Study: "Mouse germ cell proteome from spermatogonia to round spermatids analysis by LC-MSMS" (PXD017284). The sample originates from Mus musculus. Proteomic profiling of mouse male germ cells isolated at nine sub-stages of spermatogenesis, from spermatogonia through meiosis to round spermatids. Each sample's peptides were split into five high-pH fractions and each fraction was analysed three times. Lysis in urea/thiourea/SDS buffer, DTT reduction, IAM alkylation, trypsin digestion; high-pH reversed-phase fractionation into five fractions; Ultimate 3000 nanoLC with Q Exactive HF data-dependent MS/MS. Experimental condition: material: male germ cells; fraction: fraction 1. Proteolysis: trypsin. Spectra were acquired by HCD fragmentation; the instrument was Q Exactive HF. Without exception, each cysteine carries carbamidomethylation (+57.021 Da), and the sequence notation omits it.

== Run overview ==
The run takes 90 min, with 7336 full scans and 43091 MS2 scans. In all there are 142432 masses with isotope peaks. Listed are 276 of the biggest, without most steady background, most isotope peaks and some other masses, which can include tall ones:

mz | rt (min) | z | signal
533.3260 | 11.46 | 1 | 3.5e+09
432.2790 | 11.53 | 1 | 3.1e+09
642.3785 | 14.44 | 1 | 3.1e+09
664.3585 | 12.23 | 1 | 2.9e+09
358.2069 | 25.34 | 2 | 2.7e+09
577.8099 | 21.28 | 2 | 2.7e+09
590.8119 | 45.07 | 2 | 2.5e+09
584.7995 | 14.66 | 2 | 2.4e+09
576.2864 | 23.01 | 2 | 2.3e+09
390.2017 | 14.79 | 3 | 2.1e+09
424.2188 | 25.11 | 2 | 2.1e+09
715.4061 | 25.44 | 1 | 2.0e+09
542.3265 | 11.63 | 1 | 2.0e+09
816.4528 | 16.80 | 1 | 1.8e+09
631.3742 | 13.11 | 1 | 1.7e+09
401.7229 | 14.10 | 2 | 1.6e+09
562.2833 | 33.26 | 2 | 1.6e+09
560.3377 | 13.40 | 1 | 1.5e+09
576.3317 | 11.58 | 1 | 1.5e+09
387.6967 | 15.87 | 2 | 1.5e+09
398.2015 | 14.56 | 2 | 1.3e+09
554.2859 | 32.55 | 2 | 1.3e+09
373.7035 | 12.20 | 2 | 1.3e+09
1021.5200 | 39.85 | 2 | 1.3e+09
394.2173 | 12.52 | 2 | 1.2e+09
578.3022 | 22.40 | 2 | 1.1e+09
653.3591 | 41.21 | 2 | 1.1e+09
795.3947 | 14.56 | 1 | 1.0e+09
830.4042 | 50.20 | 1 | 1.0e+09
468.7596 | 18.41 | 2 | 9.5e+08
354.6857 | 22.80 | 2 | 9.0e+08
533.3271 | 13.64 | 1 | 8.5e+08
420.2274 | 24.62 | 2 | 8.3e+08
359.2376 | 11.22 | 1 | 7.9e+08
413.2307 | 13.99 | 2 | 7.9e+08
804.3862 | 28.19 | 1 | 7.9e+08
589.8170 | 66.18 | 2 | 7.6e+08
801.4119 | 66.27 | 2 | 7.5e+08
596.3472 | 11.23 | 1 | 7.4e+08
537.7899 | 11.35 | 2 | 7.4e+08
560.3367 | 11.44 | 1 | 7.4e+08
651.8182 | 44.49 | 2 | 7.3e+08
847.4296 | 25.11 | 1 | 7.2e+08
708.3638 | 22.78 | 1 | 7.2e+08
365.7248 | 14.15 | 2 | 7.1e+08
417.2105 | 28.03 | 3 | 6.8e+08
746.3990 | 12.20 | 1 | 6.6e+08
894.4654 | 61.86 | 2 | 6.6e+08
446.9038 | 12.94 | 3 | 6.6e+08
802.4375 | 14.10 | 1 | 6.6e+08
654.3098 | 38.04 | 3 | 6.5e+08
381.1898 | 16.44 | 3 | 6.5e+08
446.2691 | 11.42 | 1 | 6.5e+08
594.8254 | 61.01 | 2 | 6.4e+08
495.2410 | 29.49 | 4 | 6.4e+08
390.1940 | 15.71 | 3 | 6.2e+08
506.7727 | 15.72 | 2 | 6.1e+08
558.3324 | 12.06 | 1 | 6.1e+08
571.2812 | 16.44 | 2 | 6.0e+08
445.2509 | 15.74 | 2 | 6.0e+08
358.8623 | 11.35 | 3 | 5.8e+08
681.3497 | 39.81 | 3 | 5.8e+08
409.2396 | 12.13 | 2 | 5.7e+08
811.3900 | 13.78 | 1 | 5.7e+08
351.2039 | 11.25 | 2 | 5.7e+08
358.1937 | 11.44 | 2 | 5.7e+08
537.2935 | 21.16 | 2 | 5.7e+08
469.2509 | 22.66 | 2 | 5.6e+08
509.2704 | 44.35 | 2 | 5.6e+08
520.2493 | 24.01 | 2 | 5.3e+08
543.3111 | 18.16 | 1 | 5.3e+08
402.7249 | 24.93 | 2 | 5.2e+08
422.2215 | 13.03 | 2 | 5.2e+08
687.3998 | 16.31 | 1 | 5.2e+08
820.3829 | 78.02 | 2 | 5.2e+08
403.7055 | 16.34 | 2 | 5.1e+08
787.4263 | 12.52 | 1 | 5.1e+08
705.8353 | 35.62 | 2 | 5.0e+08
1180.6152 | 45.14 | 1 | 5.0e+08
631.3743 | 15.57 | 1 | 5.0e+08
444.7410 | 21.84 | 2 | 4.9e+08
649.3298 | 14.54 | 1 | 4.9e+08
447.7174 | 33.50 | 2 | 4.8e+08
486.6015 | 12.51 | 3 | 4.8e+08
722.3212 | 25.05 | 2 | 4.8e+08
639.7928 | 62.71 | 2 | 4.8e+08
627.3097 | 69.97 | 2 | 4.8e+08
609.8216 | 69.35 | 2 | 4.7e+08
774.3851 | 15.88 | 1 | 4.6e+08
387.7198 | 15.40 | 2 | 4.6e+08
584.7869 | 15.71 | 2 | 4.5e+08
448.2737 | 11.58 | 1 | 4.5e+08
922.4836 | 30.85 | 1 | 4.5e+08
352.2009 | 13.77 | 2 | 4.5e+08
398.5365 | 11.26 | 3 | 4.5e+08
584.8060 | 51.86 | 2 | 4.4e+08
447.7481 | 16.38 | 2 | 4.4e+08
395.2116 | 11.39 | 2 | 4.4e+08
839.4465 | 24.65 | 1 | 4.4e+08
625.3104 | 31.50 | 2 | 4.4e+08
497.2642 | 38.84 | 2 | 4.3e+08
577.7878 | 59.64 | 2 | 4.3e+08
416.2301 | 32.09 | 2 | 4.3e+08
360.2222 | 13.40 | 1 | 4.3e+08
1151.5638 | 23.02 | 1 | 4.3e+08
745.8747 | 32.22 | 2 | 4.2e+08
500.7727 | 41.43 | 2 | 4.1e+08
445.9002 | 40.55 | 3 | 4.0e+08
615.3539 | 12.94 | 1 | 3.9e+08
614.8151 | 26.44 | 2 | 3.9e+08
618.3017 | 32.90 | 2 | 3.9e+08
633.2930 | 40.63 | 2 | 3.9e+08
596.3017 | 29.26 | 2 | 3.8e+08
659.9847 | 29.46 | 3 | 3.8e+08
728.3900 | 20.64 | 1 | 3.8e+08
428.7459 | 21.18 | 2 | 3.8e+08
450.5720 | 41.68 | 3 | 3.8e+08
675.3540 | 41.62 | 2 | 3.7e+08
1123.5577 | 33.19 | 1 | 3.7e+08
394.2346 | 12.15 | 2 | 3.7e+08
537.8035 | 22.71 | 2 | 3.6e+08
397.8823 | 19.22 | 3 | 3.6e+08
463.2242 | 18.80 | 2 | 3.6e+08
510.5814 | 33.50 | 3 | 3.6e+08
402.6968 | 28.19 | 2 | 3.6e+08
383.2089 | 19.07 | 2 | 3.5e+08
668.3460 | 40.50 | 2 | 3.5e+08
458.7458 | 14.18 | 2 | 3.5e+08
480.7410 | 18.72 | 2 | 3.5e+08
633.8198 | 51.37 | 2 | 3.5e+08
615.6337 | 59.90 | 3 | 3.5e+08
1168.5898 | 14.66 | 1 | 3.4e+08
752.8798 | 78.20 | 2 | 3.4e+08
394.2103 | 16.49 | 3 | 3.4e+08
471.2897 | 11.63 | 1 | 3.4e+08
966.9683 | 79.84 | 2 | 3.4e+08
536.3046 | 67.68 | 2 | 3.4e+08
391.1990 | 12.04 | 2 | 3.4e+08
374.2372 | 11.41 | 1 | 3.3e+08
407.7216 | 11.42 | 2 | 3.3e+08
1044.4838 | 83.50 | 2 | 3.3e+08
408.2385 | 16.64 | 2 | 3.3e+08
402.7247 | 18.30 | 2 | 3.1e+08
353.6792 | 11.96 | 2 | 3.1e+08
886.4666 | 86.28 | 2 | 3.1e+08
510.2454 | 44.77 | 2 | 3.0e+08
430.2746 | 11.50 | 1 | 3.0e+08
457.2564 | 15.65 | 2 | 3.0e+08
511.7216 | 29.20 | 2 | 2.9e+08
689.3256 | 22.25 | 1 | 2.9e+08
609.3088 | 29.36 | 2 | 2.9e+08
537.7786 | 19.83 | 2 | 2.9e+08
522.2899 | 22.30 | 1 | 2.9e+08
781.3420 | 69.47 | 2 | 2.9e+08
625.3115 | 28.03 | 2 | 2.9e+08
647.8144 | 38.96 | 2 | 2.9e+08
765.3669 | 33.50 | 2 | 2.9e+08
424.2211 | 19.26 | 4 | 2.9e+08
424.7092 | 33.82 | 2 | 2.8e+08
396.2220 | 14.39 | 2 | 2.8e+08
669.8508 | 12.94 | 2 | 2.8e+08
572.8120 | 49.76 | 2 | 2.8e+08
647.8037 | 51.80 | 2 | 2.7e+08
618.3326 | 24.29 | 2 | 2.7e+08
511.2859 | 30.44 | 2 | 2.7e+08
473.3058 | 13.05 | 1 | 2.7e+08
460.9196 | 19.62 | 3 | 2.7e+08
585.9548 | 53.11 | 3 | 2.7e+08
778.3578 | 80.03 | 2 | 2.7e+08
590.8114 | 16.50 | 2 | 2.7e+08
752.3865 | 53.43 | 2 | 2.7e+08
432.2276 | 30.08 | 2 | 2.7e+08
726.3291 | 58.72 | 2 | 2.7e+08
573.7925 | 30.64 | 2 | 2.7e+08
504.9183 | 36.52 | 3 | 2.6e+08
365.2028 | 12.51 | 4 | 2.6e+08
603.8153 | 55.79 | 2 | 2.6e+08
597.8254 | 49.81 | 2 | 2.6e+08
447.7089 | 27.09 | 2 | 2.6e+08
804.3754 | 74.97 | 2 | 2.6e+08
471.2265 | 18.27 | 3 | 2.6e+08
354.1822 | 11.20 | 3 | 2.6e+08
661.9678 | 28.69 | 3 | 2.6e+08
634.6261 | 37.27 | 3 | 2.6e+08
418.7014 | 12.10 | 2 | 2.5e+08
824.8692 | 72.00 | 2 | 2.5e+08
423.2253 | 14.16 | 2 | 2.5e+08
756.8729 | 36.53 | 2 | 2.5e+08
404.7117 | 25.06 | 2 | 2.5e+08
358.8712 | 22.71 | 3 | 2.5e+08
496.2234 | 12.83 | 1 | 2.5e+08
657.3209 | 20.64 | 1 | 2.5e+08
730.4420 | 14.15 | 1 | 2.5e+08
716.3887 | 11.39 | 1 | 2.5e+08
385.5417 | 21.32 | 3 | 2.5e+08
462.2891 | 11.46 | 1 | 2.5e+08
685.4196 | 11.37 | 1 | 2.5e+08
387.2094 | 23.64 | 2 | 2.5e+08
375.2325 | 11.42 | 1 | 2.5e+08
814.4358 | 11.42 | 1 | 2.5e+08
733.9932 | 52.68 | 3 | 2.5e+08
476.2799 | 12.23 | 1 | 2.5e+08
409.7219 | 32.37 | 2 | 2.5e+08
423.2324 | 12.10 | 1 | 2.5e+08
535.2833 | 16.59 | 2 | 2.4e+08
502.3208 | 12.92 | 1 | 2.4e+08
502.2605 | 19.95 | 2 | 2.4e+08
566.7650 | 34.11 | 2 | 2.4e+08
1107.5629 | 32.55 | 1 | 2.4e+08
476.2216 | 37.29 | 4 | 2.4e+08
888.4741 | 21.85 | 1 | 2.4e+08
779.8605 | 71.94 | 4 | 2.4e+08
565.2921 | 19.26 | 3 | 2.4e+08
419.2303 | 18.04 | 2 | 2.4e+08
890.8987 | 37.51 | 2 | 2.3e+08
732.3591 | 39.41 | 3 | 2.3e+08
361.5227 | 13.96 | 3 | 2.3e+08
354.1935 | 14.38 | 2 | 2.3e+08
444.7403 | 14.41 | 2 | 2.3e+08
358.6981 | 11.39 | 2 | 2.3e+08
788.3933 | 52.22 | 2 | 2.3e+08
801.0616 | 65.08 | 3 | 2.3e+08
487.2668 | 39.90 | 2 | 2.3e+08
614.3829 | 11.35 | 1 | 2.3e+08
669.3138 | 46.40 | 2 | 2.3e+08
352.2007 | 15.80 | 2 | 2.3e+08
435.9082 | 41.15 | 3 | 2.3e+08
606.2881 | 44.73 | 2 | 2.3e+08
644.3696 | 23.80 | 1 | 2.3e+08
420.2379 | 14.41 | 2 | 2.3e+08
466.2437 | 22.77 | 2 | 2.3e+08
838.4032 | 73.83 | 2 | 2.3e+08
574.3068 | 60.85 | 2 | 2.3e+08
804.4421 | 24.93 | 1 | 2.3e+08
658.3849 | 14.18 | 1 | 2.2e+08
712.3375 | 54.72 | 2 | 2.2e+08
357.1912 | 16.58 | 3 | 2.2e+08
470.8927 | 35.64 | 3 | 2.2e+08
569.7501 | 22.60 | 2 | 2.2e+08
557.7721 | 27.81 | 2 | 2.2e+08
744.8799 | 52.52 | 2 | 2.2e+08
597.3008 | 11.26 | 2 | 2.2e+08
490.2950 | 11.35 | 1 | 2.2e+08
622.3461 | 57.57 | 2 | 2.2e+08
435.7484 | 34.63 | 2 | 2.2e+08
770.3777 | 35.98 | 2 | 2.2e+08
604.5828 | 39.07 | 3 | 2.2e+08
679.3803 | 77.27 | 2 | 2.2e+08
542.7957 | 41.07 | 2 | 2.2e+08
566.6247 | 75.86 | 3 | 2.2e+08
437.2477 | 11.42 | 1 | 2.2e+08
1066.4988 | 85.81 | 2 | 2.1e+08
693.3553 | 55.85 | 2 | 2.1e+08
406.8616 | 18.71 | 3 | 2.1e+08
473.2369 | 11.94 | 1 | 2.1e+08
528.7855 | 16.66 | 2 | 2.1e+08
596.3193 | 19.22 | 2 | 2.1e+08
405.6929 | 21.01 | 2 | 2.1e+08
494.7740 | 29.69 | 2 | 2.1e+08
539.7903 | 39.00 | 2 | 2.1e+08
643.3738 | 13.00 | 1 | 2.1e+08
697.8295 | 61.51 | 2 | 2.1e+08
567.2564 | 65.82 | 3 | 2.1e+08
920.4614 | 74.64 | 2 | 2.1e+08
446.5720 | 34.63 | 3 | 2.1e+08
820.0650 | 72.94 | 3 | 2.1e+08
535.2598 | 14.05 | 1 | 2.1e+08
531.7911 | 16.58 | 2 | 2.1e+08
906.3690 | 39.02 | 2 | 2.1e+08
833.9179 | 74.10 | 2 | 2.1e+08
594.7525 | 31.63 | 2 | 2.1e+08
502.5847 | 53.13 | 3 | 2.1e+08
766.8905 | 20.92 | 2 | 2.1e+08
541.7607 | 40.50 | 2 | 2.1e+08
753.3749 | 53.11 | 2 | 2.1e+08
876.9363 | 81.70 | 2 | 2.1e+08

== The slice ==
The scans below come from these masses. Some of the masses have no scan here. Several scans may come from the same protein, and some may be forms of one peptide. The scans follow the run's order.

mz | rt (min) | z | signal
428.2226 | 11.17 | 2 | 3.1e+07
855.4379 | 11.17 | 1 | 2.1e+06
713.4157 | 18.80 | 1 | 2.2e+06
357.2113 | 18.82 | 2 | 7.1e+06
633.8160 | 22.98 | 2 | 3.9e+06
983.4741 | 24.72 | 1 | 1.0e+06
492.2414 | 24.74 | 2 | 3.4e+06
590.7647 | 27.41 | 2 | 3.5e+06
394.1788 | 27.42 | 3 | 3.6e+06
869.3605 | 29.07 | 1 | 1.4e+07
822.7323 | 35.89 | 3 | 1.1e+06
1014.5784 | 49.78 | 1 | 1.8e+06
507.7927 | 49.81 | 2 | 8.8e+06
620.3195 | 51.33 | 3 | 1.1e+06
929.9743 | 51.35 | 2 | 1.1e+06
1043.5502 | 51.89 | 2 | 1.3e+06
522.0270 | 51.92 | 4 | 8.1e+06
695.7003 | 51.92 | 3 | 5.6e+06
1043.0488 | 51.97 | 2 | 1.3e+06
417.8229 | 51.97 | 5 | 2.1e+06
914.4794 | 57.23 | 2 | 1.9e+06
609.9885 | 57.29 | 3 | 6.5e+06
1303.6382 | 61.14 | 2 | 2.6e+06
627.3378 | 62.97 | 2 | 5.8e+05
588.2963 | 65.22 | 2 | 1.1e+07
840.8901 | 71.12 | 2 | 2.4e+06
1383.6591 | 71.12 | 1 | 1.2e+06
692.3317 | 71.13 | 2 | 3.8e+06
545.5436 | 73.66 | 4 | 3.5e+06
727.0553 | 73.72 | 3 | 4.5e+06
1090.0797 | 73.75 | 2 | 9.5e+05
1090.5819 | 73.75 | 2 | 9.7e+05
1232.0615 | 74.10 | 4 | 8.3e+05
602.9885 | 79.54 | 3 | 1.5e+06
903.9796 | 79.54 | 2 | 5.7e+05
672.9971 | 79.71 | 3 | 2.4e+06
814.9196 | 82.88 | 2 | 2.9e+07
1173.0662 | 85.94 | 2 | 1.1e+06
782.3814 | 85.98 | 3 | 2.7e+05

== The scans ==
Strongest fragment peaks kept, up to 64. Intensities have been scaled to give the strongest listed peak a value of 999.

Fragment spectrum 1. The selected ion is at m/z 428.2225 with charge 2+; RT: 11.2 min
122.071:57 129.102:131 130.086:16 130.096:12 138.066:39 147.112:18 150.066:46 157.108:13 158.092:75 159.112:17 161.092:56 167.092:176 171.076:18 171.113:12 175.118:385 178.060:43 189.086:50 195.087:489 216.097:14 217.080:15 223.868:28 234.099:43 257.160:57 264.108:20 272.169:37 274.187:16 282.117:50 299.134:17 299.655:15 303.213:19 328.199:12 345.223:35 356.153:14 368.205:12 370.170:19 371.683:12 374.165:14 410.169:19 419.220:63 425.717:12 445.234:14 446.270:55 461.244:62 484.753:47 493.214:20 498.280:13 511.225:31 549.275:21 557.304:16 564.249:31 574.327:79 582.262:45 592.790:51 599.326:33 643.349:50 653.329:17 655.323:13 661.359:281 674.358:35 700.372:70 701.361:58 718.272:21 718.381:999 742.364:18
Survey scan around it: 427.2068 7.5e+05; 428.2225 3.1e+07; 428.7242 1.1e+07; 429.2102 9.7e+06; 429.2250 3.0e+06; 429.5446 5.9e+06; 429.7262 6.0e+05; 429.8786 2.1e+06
Best hit: HGSQTAVR
Estimated confidence: 99%
Alternatives: none
Peaks accounted for: y1-H2O (157.108); y1-NH3 (158.092); a2 (167.092); int(AV) (171.113); y1 (175.118); b2 (195.087); int(SQ) (216.097); y2-NH3 (257.160); b3-H2O (264.108); y2 (274.187); b3 (282.117); y3-NH3 (328.199); y3 (345.223); int(GSQT) (374.165); precursor-H2O++ (419.220); y4 (446.270); b5-H2O (493.214); b5 (511.225); y5-NH3 (557.304); b6-H2O (564.249); y5 (574.327); b6 (582.262); y6-H2O (643.349); y6 (661.359); y7-H2O (700.372); y7-NH3 (701.361); y7 (718.381)

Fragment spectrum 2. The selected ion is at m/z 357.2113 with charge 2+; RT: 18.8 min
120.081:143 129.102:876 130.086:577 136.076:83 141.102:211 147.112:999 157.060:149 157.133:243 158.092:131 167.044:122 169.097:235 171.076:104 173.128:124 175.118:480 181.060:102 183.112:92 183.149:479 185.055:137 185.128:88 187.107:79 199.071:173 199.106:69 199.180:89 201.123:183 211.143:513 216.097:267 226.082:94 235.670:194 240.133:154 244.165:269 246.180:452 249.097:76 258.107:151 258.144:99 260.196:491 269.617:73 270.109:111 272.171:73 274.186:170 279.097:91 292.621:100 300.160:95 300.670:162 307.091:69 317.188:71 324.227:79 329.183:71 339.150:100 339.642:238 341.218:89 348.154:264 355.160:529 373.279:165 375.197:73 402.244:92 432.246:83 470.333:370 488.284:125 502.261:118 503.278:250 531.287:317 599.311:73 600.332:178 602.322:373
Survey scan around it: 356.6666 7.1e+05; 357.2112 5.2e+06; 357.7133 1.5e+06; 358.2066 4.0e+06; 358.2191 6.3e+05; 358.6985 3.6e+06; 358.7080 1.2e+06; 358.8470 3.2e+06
Best hit: LPAADVK
Estimated confidence: 98%
Alternatives: none
Peaks accounted for: y1-H2O (129.102); y1-NH3 (130.086); y1 (147.112); a2 (183.149); b2 (211.143); int(PAA) (240.133); y2 (246.180); int(AAD) (258.107); y6++ (300.670); int(PAAD) (355.160); y4 (432.246); y5 (503.278); y6 (600.332)

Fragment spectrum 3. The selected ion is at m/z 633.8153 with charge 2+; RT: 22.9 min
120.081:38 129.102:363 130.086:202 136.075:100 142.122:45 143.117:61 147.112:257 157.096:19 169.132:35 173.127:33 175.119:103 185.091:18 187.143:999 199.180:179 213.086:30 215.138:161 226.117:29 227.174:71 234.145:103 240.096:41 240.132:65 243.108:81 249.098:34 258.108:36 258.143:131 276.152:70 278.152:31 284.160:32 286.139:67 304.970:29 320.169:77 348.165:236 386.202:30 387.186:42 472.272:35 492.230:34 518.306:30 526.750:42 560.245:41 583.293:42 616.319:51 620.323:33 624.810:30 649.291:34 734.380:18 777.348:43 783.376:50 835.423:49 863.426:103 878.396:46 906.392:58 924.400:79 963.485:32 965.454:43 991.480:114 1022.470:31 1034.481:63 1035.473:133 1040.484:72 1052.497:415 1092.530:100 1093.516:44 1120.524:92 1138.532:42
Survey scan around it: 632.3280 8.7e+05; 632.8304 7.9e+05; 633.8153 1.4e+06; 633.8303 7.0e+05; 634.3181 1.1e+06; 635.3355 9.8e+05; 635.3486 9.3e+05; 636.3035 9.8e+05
Best hit: TISFREEQEK
Estimated confidence: 99%
Alternatives: none
Peaks accounted for: Imm-F (120.081); y1-H2O (129.102); y1-NH3 (130.086); y1 (147.112); a2 (187.143); b2 (215.138); int(EQ-H2O) (240.096); int(EQ) (258.108); y2-H2O (258.143); y2 (276.152); b3-H2O (284.160); y3-H2O (386.202); y3-NH3 (387.186); y8++ (526.750); y9++ (583.293); precursor-H2O++ (624.810); b6 (734.380); a7 (835.423); b7 (863.426); a8 (963.485); b8 (991.480); y8-H2O (1034.481); y8-NH3 (1035.473); y8 (1052.497); a9 (1092.530); b9 (1120.524)

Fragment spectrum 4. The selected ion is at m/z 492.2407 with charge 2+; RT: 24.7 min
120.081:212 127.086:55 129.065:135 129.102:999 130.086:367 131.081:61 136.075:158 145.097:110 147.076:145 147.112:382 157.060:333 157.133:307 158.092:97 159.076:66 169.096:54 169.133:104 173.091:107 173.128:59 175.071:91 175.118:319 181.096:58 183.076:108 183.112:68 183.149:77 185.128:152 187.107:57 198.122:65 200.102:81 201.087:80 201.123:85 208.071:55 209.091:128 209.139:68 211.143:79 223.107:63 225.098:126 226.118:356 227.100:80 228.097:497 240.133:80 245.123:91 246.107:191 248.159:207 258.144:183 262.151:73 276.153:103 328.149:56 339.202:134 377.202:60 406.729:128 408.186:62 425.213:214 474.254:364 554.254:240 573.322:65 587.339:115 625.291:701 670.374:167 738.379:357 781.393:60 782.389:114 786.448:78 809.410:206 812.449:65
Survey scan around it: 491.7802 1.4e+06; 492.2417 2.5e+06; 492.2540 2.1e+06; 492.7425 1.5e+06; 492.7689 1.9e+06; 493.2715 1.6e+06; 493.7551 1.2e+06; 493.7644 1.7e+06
Best hit: SSALAEYSR
Estimated confidence: 99%
Alternatives: none
Peaks accounted for: Imm-Y (136.075); a2 (147.076); b2-H2O (157.060); y1-NH3 (158.092); b2 (175.071); y1 (175.118); b3-H2O (228.097); y2-NH3 (245.123); b3 (246.107); y2 (262.151); y3-NH3 (408.186); y3 (425.213); y4 (554.254); y5 (625.291); y6 (738.379); y7 (809.410)
Probably mixed in: ATPQIPETK, charge 2, m/z 492.77; its peaks: y1 (147.112); b2 (173.091); y2 (248.159); y3 (377.202); y4 (474.254); y5 (587.339); y7 (812.449)

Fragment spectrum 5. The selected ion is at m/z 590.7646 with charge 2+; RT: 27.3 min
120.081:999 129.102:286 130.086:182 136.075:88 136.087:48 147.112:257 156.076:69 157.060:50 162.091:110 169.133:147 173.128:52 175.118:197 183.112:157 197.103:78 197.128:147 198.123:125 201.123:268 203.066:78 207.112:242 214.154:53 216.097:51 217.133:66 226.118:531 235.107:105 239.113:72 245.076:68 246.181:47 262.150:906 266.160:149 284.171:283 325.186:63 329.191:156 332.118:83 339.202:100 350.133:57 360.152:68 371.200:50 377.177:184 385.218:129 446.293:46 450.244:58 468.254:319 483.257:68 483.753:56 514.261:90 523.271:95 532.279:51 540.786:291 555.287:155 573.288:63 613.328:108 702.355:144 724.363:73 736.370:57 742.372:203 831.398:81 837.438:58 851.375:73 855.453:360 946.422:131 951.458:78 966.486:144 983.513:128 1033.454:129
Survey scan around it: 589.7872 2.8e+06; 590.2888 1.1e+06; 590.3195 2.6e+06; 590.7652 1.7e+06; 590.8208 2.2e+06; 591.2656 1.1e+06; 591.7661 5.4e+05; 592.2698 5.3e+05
Best hit: FSDEFSPSHK
Estimated confidence: 99%
Alternatives: none
Peaks accounted for: Imm-F (120.081); y1-H2O (129.102); y1-NH3 (130.086); y1 (147.112); a2 (207.112); b2 (235.107); y2-H2O (266.160); y2 (284.171); b3 (350.133); y3 (371.200); y4-H2O (450.244); y4 (468.254); y5 (555.287); y6 (702.355); y7 (831.398); y8 (946.422); y9 (1033.454)
Probably mixed in: VPQIEVETHK, charge 2, m/z 590.32; its peaks: b2 (197.128); b3 (325.186); y3 (385.218); y4 (514.261); y5 (613.328); y6 (742.372); y7 (855.453); y8 (983.513)

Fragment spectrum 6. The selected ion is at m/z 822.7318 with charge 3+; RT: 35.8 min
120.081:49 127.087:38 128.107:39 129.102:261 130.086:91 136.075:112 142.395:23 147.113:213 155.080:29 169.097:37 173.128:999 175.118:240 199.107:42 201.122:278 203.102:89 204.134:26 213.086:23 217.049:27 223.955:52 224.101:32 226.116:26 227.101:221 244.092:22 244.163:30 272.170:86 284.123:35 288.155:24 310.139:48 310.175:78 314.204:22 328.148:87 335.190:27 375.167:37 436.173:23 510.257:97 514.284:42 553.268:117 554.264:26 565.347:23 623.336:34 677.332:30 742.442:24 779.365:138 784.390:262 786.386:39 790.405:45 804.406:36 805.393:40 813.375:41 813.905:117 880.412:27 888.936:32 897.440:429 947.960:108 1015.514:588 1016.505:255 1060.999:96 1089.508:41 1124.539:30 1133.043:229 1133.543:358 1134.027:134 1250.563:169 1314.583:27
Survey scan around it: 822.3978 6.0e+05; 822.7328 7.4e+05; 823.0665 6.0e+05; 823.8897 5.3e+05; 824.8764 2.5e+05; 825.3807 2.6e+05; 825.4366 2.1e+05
Best hit: TVSGPETPEPRPSDPGASSAEQLR isolated at M+1
Estimated confidence: 90%
Alternatives: none
Peaks accounted for: int(GP-CO) (127.087); int(GP) (155.080); a2 (173.128); y1 (175.118); int(TP) (199.107); b2 (201.122); int(DP) (213.086); int(PGA) (226.116); int(PE) (227.101); int(GPE) (284.123); b3 (288.155); int(PET-H2O) (310.139); int(PET) (328.148); b6-H2O (553.268); y15++ (784.390); y7 (790.405); b9-H2O (880.412); y17-NH3++ (888.936); y17++ (897.440); y18++ (947.960); y10 (1015.514); y20++ (1060.999); b22++ (1089.508); y22-NH3++ (1124.539); y22++ (1133.043); b11-H2O (1133.543)

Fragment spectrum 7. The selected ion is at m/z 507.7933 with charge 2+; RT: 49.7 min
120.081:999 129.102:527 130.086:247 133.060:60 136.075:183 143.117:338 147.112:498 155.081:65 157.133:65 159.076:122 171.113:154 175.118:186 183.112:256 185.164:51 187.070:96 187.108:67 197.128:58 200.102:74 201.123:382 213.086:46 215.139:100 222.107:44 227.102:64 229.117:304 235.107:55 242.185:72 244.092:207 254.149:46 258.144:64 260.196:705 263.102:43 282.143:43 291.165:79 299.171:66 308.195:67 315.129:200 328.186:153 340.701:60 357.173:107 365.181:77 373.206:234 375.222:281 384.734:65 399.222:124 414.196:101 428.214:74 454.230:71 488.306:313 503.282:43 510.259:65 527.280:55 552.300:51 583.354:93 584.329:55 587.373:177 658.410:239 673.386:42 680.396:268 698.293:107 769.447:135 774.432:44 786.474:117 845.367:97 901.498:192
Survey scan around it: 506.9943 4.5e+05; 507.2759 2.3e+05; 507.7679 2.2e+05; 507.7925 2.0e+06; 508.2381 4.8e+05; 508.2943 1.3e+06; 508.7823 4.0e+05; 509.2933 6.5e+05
Best hit: LDQAVLDLK
Estimated confidence: 99%
Alternatives: none
Peaks accounted for: y1-H2O (129.102); y1-NH3 (130.086); y1 (147.112); a2 (201.123); b2 (229.117); y2-H2O (242.185); y2 (260.196); int(QAV) (299.171); int(DQA) (315.129); int(VLD) (328.186); b3 (357.173); y3 (375.222); y7-H2O++ (384.734); int(AVLD) (399.222); int(DQAV) (414.196); b4 (428.214); y4 (488.306); b5-NH3 (510.259); b5 (527.280); y5 (587.373); y6 (658.410); y7-NH3 (769.447); y7 (786.474); y8 (901.498)

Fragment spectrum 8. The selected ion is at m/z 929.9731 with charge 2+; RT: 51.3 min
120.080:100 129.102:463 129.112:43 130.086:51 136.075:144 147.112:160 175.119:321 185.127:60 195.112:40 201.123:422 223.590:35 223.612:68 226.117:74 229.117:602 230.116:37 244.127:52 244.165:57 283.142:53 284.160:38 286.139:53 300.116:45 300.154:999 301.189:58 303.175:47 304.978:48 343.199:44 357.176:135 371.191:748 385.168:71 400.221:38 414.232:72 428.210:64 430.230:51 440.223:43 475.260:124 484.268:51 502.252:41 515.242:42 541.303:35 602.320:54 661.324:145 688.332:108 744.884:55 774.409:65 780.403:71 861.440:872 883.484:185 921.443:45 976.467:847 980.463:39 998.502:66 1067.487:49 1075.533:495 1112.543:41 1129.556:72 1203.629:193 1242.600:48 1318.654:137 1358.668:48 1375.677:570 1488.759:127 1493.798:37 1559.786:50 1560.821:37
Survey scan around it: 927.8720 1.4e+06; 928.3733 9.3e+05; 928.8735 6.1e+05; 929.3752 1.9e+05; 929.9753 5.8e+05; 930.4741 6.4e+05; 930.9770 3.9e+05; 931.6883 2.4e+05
Best hit: DLAALGDKVN[+0.9840]SLGETAQR
Estimated confidence: 99%
Alternatives: none
Peaks accounted for: Imm-R (129.112); y1 (175.119); int(LA) (185.127); a2 (201.123); b2 (229.117); int(DK) (244.127); int(LGD) (286.139); b3 (300.154); y2 (303.175); a4 (343.199); int(ALGD) (357.176); b4 (371.191); int(GDKV) (400.221); int(LGDK) (414.232); int(KVN[+0.9840]S) (430.230); y4 (475.260); y11++ (602.320); y6 (661.324); y14++ (744.884); y7 (774.409); y15++ (780.403); y8 (861.440); b9 (883.484); y9 (976.467); b10 (998.502); y10 (1075.533); y11 (1203.629); y12 (1318.654); y13 (1375.677); y14 (1488.759); y15 (1559.786)

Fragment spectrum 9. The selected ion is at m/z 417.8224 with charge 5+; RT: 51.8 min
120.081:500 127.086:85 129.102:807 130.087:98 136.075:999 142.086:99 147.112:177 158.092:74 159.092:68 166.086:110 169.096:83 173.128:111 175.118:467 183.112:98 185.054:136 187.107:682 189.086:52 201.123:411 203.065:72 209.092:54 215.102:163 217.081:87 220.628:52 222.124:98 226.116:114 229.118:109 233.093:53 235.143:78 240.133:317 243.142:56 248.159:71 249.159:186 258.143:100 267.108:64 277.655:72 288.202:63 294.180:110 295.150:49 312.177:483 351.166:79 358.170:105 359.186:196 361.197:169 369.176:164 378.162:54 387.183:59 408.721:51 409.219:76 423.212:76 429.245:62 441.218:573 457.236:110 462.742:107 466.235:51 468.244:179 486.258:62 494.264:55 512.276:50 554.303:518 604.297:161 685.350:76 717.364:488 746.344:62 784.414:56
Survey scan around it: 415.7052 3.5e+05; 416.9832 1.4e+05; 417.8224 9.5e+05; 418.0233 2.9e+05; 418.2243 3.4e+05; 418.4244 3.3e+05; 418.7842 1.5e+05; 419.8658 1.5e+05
Best hit: EKEVVNKDVLDVYIEHR
Estimated confidence: 99%
Alternatives: none
Peaks accounted for: Imm-Y (136.075); y1-NH3 (158.092); y1 (175.118); int(DV-CO) (187.107); int(EV-CO) (201.123); int(DV) (215.102); int(EV) (229.118); b2-H2O (240.133); b2 (258.143); int(EH) (267.108); y4++ (277.655); y2-NH3 (295.150); y2 (312.177); int(NKD) (358.170); y5++ (359.186); b3-H2O (369.176); int(DVY) (378.162); b3 (387.183); y6++ (408.721); y3-H2O (423.212); y3 (441.218); int(VNKD) (457.236); b8-H2O++ (462.742); y7++ (466.235); b4-H2O (468.244); b4 (486.258); b9-H2O++ (512.276); y4 (554.303); y11-NH3++ (685.350); y5 (717.364)

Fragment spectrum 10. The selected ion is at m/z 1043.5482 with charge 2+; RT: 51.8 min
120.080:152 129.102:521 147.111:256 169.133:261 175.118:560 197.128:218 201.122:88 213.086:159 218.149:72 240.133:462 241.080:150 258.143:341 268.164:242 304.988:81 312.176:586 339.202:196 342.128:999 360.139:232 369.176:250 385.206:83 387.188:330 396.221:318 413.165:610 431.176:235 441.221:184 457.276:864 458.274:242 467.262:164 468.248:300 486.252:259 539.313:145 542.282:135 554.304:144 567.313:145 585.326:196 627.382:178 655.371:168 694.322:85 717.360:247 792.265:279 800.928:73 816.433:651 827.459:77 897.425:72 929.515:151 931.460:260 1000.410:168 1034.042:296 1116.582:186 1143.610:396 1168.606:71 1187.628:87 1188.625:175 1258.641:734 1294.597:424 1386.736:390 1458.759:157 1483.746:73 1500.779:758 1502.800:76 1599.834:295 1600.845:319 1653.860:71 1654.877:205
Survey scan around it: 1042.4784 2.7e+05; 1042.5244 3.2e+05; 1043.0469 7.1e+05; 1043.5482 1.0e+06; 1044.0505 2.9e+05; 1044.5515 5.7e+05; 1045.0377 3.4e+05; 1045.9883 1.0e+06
Best hit: EKEVVNKDVLDVYIEHR isolated at M+1
Estimated confidence: 99%
Alternatives: none
Peaks accounted for: y1 (175.118); b2-H2O (240.133); b2 (258.143); y2 (312.176); b3-H2O (369.176); b3 (387.188); y3 (441.221); b4-H2O (468.248); b4 (486.252); y4 (554.304); b5-H2O (567.313); b5 (585.326); y5 (717.360); y6 (816.433); b7 (827.459); y7 (931.460); precursor-H2O++ (1034.042); y9 (1143.610); y10 (1258.641); y11 (1386.736); y12-NH3 (1483.746); y12 (1500.779); y13 (1599.834); y13 13C (1600.845)

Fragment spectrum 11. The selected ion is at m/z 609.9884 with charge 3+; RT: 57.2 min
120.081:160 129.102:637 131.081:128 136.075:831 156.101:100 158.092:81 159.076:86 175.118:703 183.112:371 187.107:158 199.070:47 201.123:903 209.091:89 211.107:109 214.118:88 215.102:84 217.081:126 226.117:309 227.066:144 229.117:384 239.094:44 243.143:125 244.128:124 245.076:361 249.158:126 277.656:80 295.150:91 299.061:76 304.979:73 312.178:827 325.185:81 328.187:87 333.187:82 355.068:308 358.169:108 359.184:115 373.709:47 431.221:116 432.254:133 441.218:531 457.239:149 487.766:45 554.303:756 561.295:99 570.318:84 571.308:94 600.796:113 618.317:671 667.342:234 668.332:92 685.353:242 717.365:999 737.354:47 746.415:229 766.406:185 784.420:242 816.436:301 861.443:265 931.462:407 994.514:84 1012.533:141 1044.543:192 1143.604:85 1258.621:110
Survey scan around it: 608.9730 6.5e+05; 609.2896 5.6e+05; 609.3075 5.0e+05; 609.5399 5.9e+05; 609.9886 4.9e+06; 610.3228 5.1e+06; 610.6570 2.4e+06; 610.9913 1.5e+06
Compared with scan 9, this peptide measures about 257.13 Da lighter. Recurring here: scan 9's y1, y2, y3, y4, y4++, y5 and y5++.
Best hit: EVVNKDVLDVYIEHR
Estimated confidence: 99%
Alternatives: none
Peaks accounted for: Imm-Y (136.075); y1-NH3 (158.092); y1 (175.118); int(DV-CO) (187.107); a2 (201.123); b2-H2O (211.107); int(VN) (214.118); int(DV) (215.102); b2 (229.117); int(NK) (243.143); int(KD) (244.128); y4++ (277.656); y2-NH3 (295.150); y2 (312.178); b3 (328.187); int(NKD) (358.169); y5++ (359.184); y3 (441.218); int(VNKD) (457.239); y4 (554.303); b5 (570.318); b6-H2O (667.342); b6-NH3 (668.332); b6 (685.353); y5 (717.365); b7-H2O (766.406); b7 (784.420); y6 (816.436); y7 (931.462); b9-H2O (994.514); b9 (1012.533); y8 (1044.543); y9 (1143.604); y10 (1258.621)

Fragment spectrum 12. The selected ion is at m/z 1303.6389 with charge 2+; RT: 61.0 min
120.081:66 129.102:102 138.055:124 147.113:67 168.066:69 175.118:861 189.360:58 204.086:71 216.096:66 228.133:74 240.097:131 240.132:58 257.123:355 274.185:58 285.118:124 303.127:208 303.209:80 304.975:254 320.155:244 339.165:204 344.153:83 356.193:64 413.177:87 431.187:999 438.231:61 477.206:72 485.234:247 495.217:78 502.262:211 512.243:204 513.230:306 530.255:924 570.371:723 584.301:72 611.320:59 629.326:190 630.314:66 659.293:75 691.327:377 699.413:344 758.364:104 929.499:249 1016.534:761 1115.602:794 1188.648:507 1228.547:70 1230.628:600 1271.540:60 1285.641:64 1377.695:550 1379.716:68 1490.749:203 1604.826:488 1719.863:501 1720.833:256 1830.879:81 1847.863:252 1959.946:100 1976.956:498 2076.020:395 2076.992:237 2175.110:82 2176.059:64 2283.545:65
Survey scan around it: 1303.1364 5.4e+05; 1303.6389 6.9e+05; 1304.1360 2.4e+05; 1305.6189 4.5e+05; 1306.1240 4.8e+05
Best hit: SSQQVVEQDNLFDVSTEEGPIKR isolated at M+1
Estimated confidence: 99%
Alternatives: none
Peaks accounted for: Imm-F (120.081); y1 (175.118); int(SQ) (216.096); int(QV) (228.133); int(QQ) (257.123); b3-H2O (285.118); b3 (303.127); int(SQQ) (344.153); int(QQV) (356.193); b4-H2O (413.177); b4 (431.187); a5 (502.262); b5-H2O (512.243); b5-NH3 (513.230); b5 (530.255); y5 (570.371); b6 (629.326); y6 (699.413); b7 (758.364); y8 (929.499); y9 (1016.534); y10 (1115.602); y11 (1230.628); y12 (1377.695); y14 (1604.826); y15 (1719.863); y16-NH3 (1830.879); y17 (1976.956); y18 (2076.020)

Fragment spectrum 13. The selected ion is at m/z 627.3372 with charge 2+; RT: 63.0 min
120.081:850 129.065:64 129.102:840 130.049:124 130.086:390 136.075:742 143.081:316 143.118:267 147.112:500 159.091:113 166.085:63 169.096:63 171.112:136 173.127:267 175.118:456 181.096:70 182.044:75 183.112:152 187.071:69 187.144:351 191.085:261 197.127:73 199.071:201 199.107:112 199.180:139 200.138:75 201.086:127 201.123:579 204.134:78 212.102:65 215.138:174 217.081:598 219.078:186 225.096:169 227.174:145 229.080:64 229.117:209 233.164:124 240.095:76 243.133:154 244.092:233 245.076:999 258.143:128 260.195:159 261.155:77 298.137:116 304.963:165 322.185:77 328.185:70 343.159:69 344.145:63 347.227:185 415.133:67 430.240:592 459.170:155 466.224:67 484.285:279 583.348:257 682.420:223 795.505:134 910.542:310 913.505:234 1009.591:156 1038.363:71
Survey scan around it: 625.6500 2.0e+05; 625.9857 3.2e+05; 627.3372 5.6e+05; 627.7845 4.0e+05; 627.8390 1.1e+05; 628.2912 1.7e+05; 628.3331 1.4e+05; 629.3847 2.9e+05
Best hit: N[+0.9840]EVDLVVHSLK
Estimated confidence: 98%
Alternatives: none
Peaks accounted for: y1-H2O (129.102); y1-NH3 (130.086); y1 (147.112); a2 (217.081); b2 (245.076); y2 (260.195); int(VDL) (328.185); b3 (344.145); y3 (347.227); b4 (459.170); y4 (484.285); y5 (583.348); y6 (682.420); y7 (795.505); y9 (1009.591)

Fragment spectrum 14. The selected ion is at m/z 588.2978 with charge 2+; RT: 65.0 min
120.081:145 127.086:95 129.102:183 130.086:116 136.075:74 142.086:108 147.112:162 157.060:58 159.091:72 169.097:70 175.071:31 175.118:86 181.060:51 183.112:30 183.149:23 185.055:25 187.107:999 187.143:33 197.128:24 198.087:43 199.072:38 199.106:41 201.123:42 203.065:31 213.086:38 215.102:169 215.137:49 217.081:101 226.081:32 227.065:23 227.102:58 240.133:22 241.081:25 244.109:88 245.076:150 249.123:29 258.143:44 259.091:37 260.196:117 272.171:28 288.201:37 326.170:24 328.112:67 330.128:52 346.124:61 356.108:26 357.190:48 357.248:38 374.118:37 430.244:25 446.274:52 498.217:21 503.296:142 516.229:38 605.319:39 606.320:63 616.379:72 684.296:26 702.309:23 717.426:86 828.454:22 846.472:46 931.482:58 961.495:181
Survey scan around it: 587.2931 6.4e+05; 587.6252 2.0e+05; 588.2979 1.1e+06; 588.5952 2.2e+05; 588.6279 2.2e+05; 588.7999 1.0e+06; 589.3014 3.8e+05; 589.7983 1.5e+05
Best hit: DVDETIGWIK
Estimated confidence: 99%
Alternatives: none
Peaks accounted for: y1-H2O (129.102); y1-NH3 (130.086); y1 (147.112); Imm-W (159.091); a2 (187.107); int(TI-CO) (187.143); int(TI-H2O) (197.128); b2 (215.102); int(TI) (215.137); int(DE-CO) (217.081); int(DE-H2O) (227.065); int(GW) (244.109); int(DE) (245.076); y2 (260.196); int(DET-H2O) (328.112); b3 (330.128); int(DET) (346.124); int(IGW) (357.190); y3 (446.274); y4 (503.296); y5 (616.379); y6 (717.426); y7-H2O (828.454); y7 (846.472); y8 (961.495)

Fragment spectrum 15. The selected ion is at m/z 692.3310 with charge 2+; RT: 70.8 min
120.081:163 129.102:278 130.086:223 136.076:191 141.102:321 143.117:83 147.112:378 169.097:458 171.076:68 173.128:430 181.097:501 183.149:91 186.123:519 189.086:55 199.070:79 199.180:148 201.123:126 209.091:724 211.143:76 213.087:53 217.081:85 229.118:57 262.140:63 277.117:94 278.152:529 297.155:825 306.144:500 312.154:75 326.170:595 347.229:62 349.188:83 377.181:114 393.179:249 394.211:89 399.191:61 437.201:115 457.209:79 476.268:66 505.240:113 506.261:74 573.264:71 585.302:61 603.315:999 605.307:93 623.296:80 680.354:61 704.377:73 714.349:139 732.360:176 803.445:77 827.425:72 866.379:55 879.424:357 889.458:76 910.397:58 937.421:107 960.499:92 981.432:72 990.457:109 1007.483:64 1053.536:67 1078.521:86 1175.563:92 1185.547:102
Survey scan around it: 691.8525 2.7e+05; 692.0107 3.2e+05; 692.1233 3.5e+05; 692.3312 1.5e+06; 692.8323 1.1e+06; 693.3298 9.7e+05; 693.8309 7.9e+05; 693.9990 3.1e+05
Best hit: [-17.0265]-QPPAQFEPLDMK
Estimated confidence: 99%
Alternatives: none
Peaks accounted for: Imm-F (120.081); y1-H2O (129.102); y1-NH3 (130.086); int(PA-CO) (141.102); y1 (147.112); int(PA) (169.097); a2 (181.097); int(PL-CO) (183.149); int(LD-CO) (201.123); b2 (209.091); int(PL) (211.143); int(LD) (229.118); int(FE) (277.117); y2 (278.152); int(PAQ) (297.155); b3 (306.144); int(PLD) (326.170); a4 (349.188); b4 (377.181); y3 (393.179); int(PLDM) (457.209); b5 (505.240); y4 (506.261); int(PAQFE) (573.264); y5-H2O (585.302); y5 (603.315); y6-H2O (714.349); y6 (732.360); y7 (879.424); y8-NH3 (990.457); y8 (1007.483); y9 (1078.521); y10 (1175.563)

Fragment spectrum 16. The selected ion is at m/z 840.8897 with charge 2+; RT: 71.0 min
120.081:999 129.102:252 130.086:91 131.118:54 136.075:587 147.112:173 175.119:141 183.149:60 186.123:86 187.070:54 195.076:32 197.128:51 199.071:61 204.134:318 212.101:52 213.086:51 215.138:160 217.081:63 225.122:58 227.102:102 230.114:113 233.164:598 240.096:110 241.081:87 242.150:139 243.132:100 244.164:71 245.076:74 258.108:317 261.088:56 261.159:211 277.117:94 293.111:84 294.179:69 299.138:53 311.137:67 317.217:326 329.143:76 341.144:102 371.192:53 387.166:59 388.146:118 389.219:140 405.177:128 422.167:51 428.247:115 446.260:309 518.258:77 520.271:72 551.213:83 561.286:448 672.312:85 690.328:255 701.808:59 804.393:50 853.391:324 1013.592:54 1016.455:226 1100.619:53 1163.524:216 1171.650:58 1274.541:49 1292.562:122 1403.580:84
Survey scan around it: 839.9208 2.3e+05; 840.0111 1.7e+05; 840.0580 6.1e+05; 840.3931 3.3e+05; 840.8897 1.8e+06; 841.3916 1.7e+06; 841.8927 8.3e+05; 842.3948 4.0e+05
Best hit: FLQEFYYEN[+0.9840]ELGK
Estimated confidence: 99%
Alternatives: none
Peaks accounted for: Imm-F (120.081); y1-H2O (129.102); y1-NH3 (130.086); Imm-Y (136.075); y1 (147.112); y2-H2O (186.123); y2 (204.134); int(EL-CO) (215.138); int(EN[+0.9840]-CO) (217.081); int(EL-H2O) (225.122); int(QE-CO) (230.114); a2 (233.164); int(QE-H2O) (240.096); int(LQ) (242.150); int(EL) (243.132); int(EN[+0.9840]) (245.076); int(QE) (258.108); b2 (261.159); int(EF) (277.117); int(YE) (293.111); int(FY) (311.137); y3 (317.217); int(LQE) (371.192); int(QEF-H2O) (387.166); b3 (389.219); int(QEF) (405.177); y4-H2O (428.247); y4 (446.260); b4 (518.258); y5 (561.286); y6-H2O (672.312); y6 (690.328); y11-H2O++ (701.808); y7 (853.391); y8 (1016.455); y9 (1163.524); y10 (1292.562)

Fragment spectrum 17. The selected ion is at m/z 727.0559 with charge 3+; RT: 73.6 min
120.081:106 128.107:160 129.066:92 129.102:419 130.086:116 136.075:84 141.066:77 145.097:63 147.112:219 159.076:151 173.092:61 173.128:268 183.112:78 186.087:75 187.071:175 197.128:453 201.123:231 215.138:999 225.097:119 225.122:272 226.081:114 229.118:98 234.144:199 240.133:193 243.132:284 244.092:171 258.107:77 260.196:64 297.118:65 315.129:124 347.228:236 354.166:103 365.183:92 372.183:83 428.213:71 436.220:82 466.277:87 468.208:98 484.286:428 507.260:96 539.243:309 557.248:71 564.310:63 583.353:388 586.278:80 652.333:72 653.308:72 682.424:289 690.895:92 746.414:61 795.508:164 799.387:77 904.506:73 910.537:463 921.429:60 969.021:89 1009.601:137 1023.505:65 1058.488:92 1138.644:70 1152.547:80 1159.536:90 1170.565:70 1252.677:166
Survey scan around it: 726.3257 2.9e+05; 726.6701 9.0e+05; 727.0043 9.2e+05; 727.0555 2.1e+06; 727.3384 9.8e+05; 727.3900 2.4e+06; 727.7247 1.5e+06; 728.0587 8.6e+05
Compared with scan 13, the neutral mass is about 925.49 Da heavier. Shared peaks include that scan's y1, y2, y3, y4, y5, y6, y7 and y9. Shifted by that mass: scan 13's b2 to 1170.565 (b10 here).
Best hit: ELENALEKNEVDLVVHSLK
Estimated confidence: 99%
Alternatives: none
Peaks accounted for: y1-H2O (129.102); y1-NH3 (130.086); y1 (147.112); int(SL-CO) (173.128); int(SL-H2O) (183.112); int(NA) (186.087); int(SL) (201.123); a2 (215.138); int(HS) (225.097); b2-H2O (225.122); int(EN-H2O) (226.081); int(EV) (229.118); b2 (243.132); int(EN) (244.092); y2 (260.196); int(ENA-H2O) (297.118); int(ENA) (315.129); y3 (347.228); b3-H2O (354.166); int(LENA) (428.213); y4-H2O (466.277); b4-H2O (468.208); y4 (484.286); b5-H2O (539.243); b5 (557.248); y5 (583.353); b6-H2O (652.333); b6-NH3 (653.308); y6 (682.424); y12++ (690.895); y13-H2O++ (746.414); y7 (795.508); b7 (799.387); y16++ (904.506); y8 (910.537); y17++ (969.021); y9 (1009.601); b9-H2O (1023.505); y10 (1138.644); b10-H2O (1152.547); b10 (1170.565); y11 (1252.677)

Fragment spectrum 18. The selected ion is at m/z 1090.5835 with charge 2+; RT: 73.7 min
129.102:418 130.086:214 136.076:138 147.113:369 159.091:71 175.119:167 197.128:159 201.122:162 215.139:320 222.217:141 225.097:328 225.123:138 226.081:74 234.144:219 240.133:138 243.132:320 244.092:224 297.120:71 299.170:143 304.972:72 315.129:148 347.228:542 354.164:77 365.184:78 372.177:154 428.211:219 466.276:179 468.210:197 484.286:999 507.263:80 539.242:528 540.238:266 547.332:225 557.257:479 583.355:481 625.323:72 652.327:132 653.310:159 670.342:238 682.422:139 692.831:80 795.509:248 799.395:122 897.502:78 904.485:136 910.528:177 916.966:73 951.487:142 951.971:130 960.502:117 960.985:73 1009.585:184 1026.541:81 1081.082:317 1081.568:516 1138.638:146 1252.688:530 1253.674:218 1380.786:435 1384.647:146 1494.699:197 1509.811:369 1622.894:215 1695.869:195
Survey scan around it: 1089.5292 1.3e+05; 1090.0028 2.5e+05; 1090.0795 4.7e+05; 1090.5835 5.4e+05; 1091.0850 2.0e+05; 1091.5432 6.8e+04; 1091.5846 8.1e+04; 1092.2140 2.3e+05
Best hit: ELENALEKNEVDLVVHSLK isolated at M+1
Estimated confidence: 99%
Alternatives: none
Peaks accounted for: y1-H2O (129.102); y1-NH3 (130.086); y1 (147.113); int(SL) (201.122); a2 (215.139); int(HS) (225.097); b2-H2O (225.123); int(EN-H2O) (226.081); b2 (243.132); int(EN) (244.092); int(ENA-H2O) (297.120); int(NAL) (299.170); int(ENA) (315.129); y3 (347.228); b3-H2O (354.164); b3 (372.177); int(LENA) (428.211); y4-H2O (466.276); b4-H2O (468.210); y4 (484.286); b5-H2O (539.242); b5-NH3 (540.238); b5 (557.257); y5 (583.355); b6-H2O (652.327); b6-NH3 (653.310); b6 (670.342); y6 (682.422); b12++ (692.831); y7 (795.509); b7 (799.395); y16++ (904.485); y8 (910.528); b16++ (916.966); b17-H2O++ (951.487); b17-NH3++ (951.971); b17++ (960.502); y9 (1009.585); precursor-H2O++ (1081.082); precursor-NH3++ (1081.568); y10 (1138.638); y11 (1252.688); y12 (1380.786); b12 (1384.647); y13 (1509.811); y14 (1622.894); b15 (1695.869)

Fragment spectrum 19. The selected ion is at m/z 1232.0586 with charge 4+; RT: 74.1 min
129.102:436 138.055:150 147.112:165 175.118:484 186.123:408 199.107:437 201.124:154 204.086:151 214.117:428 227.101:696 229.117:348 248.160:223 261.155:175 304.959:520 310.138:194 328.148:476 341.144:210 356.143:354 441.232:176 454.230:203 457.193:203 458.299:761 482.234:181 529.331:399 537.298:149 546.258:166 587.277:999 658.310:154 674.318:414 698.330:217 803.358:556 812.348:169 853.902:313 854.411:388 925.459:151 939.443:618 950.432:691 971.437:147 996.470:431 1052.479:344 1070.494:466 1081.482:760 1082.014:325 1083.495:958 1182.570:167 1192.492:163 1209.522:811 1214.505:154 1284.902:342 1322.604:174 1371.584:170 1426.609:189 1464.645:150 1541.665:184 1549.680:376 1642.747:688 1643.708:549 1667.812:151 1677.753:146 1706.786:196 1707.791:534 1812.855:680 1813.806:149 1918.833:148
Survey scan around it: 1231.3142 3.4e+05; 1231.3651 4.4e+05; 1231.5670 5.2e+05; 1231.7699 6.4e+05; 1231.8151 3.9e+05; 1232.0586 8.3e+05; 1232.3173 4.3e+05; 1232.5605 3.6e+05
Best hit: no confident match

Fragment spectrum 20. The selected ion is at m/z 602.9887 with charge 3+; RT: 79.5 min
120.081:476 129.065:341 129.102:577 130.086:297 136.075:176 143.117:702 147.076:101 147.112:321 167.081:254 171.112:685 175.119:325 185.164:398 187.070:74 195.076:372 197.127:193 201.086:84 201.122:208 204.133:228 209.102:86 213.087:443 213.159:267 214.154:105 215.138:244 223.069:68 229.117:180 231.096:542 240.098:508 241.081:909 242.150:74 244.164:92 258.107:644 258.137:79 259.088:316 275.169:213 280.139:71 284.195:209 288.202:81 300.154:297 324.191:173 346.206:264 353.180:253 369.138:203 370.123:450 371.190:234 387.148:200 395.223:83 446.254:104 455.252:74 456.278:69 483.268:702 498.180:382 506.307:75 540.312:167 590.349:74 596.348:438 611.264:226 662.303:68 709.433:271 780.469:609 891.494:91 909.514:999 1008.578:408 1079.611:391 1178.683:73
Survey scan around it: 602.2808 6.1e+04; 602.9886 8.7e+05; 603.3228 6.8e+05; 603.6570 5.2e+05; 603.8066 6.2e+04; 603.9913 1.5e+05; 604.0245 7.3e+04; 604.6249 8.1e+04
Best hit: EEEQLVAVEALIHAAGK
Estimated confidence: 99%
Alternatives: none
Peaks accounted for: int(AG) (129.065); y1-H2O (129.102); y1-NH3 (130.086); int(VA-CO) (143.117); y1 (147.112); int(VA) (171.112); int(LV-CO) (185.164); int(EA) (201.086); int(VE-CO) (201.122); y2 (204.133); int(HA) (209.102); int(LV) (213.159); int(QL-CO) (214.154); int(VE) (229.117); a2 (231.096); int(EQ-H2O) (240.098); b2-H2O (241.081); int(QL) (242.150); int(EQ) (258.107); b2 (259.088); y3 (275.169); int(HAA) (280.139); int(LVA) (284.195); int(AVE) (300.154); y4 (346.206); int(EQL-H2O) (353.180); int(EEQ-H2O) (369.138); b3-H2O (370.123); int(EQL) (371.190); int(EEQ) (387.148); y9-H2O++ (446.254); y5 (483.268); b4-H2O (498.180); y11++ (540.312); y6 (596.348); b5-H2O (611.264); y7 (709.433); y8 (780.469); y9-H2O (891.494); y9 (909.514); y10 (1008.578); y11 (1079.611); y12 (1178.683)

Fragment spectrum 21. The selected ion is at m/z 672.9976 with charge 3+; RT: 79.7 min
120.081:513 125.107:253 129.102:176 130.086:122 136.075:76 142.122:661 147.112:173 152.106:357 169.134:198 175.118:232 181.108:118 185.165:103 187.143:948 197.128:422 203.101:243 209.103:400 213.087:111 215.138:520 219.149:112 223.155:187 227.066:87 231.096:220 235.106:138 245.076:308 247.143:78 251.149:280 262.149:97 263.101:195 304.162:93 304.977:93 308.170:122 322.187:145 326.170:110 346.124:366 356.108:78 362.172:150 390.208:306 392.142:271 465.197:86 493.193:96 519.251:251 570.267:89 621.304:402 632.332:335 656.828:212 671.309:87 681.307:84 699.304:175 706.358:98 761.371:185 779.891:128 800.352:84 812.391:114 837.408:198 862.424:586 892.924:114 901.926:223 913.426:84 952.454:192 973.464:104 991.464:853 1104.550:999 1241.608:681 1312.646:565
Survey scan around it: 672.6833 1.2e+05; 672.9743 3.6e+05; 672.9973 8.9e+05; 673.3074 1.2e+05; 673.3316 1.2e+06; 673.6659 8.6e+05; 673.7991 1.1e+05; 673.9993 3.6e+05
Best hit: LTEDFVAHLETELEQSR
Estimated confidence: 99%
Alternatives: none
Peaks accounted for: Imm-F (120.081); y1 (175.118); int(AH-CO) (181.108); a2 (187.143); b2-H2O (197.128); int(TE-CO) (203.101); int(AH) (209.103); int(TE-H2O) (213.087); b2 (215.138); int(FV-CO) (219.149); int(HL-CO) (223.155); int(ED-H2O) (227.066); int(TE) (231.096); int(DF-CO) (235.106); int(ED) (245.076); int(FV) (247.143); int(HL) (251.149); y2 (262.149); int(DF) (263.101); int(VAH) (308.170); int(AHL) (322.187); b3-H2O (326.170); int(TED) (346.124); int(DFV) (362.172); y3 (390.208); int(EDF) (392.142); int(TEDF) (493.193); y4 (519.251); y10++ (621.304); y5 (632.332); y11++ (656.828); y12++ (706.358); y6 (761.371); y13++ (779.891); y14++ (837.408); y7 (862.424); y15-H2O++ (892.924); y15++ (901.926); y16++ (952.454); y8-H2O (973.464); y8 (991.464); y9 (1104.550); y10 (1241.608); y11 (1312.646)

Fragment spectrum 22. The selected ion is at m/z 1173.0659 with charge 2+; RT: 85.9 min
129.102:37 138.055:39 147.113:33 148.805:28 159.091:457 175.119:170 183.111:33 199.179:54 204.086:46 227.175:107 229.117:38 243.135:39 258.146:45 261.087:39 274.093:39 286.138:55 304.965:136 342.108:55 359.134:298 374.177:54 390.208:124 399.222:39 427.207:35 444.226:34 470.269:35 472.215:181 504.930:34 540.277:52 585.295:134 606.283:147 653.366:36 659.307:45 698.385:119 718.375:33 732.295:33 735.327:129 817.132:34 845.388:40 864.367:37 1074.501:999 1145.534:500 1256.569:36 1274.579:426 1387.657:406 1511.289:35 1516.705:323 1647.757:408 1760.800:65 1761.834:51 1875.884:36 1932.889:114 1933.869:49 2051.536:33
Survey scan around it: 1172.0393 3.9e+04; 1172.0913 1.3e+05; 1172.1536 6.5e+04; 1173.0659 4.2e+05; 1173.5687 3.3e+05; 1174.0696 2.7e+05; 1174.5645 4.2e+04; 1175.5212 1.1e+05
Best hit: LLWGDIMELEAPLEESESQR
Estimated confidence: 99%
Alternatives: none
Peaks accounted for: Imm-W (159.091); y1 (175.119); a2 (199.179); b2 (227.175); int(DI) (229.117); int(EL) (243.135); int(ME) (261.087); int(GDI) (286.138); int(WGD) (359.134); y3 (390.208); b4 (470.269); int(LWGD) (472.215); b5 (585.295); y5 (606.283); b6 (698.385); y6 (735.327); y7 (864.367); y9 (1074.501); y10 (1145.534); y11-H2O (1256.569); y11 (1274.579); y12 (1387.657); y13 (1516.705); y14 (1647.757); y16 (1875.884); y17 (1932.889)

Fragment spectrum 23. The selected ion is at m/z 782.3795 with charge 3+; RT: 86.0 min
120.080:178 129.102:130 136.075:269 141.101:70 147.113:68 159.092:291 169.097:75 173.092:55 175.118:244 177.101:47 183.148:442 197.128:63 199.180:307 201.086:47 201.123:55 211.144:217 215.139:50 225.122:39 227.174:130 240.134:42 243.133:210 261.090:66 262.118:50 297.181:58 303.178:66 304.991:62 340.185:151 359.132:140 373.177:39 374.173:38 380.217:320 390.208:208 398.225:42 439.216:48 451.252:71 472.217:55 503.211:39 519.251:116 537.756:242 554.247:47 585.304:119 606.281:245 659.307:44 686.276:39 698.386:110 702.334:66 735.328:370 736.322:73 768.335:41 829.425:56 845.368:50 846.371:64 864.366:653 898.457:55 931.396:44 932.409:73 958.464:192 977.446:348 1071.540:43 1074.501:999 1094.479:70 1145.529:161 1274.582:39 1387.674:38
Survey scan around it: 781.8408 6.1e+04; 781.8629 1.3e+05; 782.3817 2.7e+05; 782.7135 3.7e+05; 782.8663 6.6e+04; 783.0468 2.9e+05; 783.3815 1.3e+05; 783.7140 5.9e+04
The same neutral mass as scan 22, in a different charge state and at about the same time. The peaks in common include scan 22's y3, y5, y6, y7, y9, y10, y11 and y12.
Best hit: LLWGDIMELEAPLEESESQR
Estimated confidence: 99%
Alternatives: none
Peaks accounted for: int(AP-CO) (141.101); Imm-W (159.092); int(AP) (169.097); int(EA-CO) (173.092); y1 (175.118); int(PL-CO) (183.148); a2 (199.180); int(EA) (201.086); int(PL) (211.144); int(EL-CO) (215.139); int(EL-H2O) (225.122); b2 (227.174); int(EL) (243.133); int(ME) (261.090); y2 (303.178); int(PLE) (340.185); int(WGD) (359.132); y3-NH3 (373.177); int(IME) (374.173); y3 (390.208); int(LWGD) (472.217); y4 (519.251); y9++ (537.756); b5 (585.304); y5 (606.281); b6 (698.386); y6 (735.328); b7 (829.425); y7 (864.366); b8 (958.464); y8 (977.446); b9 (1071.540); y9 (1074.501); y10 (1145.529); y11 (1274.582); y12 (1387.674)

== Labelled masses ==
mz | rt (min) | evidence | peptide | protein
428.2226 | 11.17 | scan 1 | HGSQTAVR | Pdcd11
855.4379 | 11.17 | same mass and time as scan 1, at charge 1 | HGSQTAVR | Pdcd11
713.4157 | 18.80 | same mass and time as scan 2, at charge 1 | LPAADVK | Vps33a
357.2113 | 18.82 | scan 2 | LPAADVK | Vps33a
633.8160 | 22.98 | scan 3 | TISFREEQEK | Pdcd11
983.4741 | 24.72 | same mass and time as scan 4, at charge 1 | SSALAEYSR | Smg9
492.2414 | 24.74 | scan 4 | SSALAEYSR | Smg9
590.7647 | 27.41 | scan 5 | FSDEFSPSHK | Ddx50
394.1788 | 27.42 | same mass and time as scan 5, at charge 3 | FSDEFSPSHK | Ddx50
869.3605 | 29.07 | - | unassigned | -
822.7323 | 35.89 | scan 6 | TVSGPETPEPRPSDPGASSAEQLR isolated at M+1 | Unc45a
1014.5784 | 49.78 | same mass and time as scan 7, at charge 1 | LDQAVLDLK | Unc45a
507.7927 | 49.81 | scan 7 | LDQAVLDLK | Unc45a
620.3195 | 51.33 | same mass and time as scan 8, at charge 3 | DLAALGDKVN[+0.9840]SLGETAQR | Sptan1
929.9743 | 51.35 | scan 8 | DLAALGDKVN[+0.9840]SLGETAQR | Sptan1
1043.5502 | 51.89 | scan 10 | EKEVVNKDVLDVYIEHR isolated at M+1 | Mcm7
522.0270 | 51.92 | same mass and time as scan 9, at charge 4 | EKEVVNKDVLDVYIEHR | Mcm7
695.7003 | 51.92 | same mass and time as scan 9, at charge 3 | EKEVVNKDVLDVYIEHR | Mcm7
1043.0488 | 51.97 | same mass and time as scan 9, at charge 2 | EKEVVNKDVLDVYIEHR | Mcm7
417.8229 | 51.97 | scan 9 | EKEVVNKDVLDVYIEHR | Mcm7
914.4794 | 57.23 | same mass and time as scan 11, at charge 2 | EVVNKDVLDVYIEHR | Mcm7
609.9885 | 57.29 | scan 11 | EVVNKDVLDVYIEHR | Mcm7
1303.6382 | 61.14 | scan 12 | SSQQVVEQDNLFDVSTEEGPIKR isolated at M+1 | Pdcd11
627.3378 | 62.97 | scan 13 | N[+0.9840]EVDLVVHSLK | Hmbs
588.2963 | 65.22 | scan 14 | DVDETIGWIK | Sptan1
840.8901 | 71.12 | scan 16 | FLQEFYYEN[+0.9840]ELGK | Mcm7
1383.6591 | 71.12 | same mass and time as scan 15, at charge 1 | [-17.0265]-QPPAQFEPLDMK | Mcm7
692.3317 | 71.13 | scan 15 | [-17.0265]-QPPAQFEPLDMK | Mcm7
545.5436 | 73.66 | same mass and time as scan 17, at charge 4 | ELENALEKNEVDLVVHSLK | Hmbs
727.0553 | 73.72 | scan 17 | ELENALEKNEVDLVVHSLK | Hmbs
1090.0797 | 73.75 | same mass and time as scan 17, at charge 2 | ELENALEKNEVDLVVHSLK | Hmbs
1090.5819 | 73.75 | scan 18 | ELENALEKNEVDLVVHSLK isolated at M+1 | Hmbs
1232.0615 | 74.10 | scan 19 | unassigned | -
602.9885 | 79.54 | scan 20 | EEEQLVAVEALIHAAGK | Unc45a
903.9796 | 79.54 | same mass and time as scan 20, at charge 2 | EEEQLVAVEALIHAAGK | Unc45a
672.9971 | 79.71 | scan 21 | LTEDFVAHLETELEQSR | Evi5l
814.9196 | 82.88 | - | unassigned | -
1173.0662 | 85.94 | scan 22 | LLWGDIMELEAPLEESESQR | Ddx50
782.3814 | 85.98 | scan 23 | LLWGDIMELEAPLEESESQR | Ddx50

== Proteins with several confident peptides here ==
- Scans 1, 3 and 12: 3 peptides of Protein RRP5 homolog (Pdcd11, Q6NS46). These scans cover residues 22-44, 1639-1648 and 1799-1806 of its 1862 residues.
- Scans 5, 22 and 23: 2 peptides of ATP-dependent RNA helicase DDX50 (Ddx50, Q99MJ9). These scans cover residues 5-24 and 80-89 of its 734 residues.
- Scans 6, 7 and 20: 3 peptides of Protein unc-45 homolog A (Unc45a, Q99KD5). These scans cover residues 2-25, 108-116 and 451-467 of its 944 residues.
- Scans 8 and 14: 2 peptides of Spectrin alpha chain, non-erythrocytic 1 (Sptan1, P16546). These scans cover residues 263-272 and 1281-1298 of its 2472 residues.
- Scans 9, 10, 11, 15 and 16: 4 peptides of DNA replication licensing factor MCM7 (Mcm7, Q61881). These scans cover residues 16-28, 90-106 and 546-557 of its 719 residues.
- Scans 13, 17 and 18: 2 peptides of Porphobilinogen deaminase (Hmbs, P22907). These scans cover residues 80-98 of its 361 residues.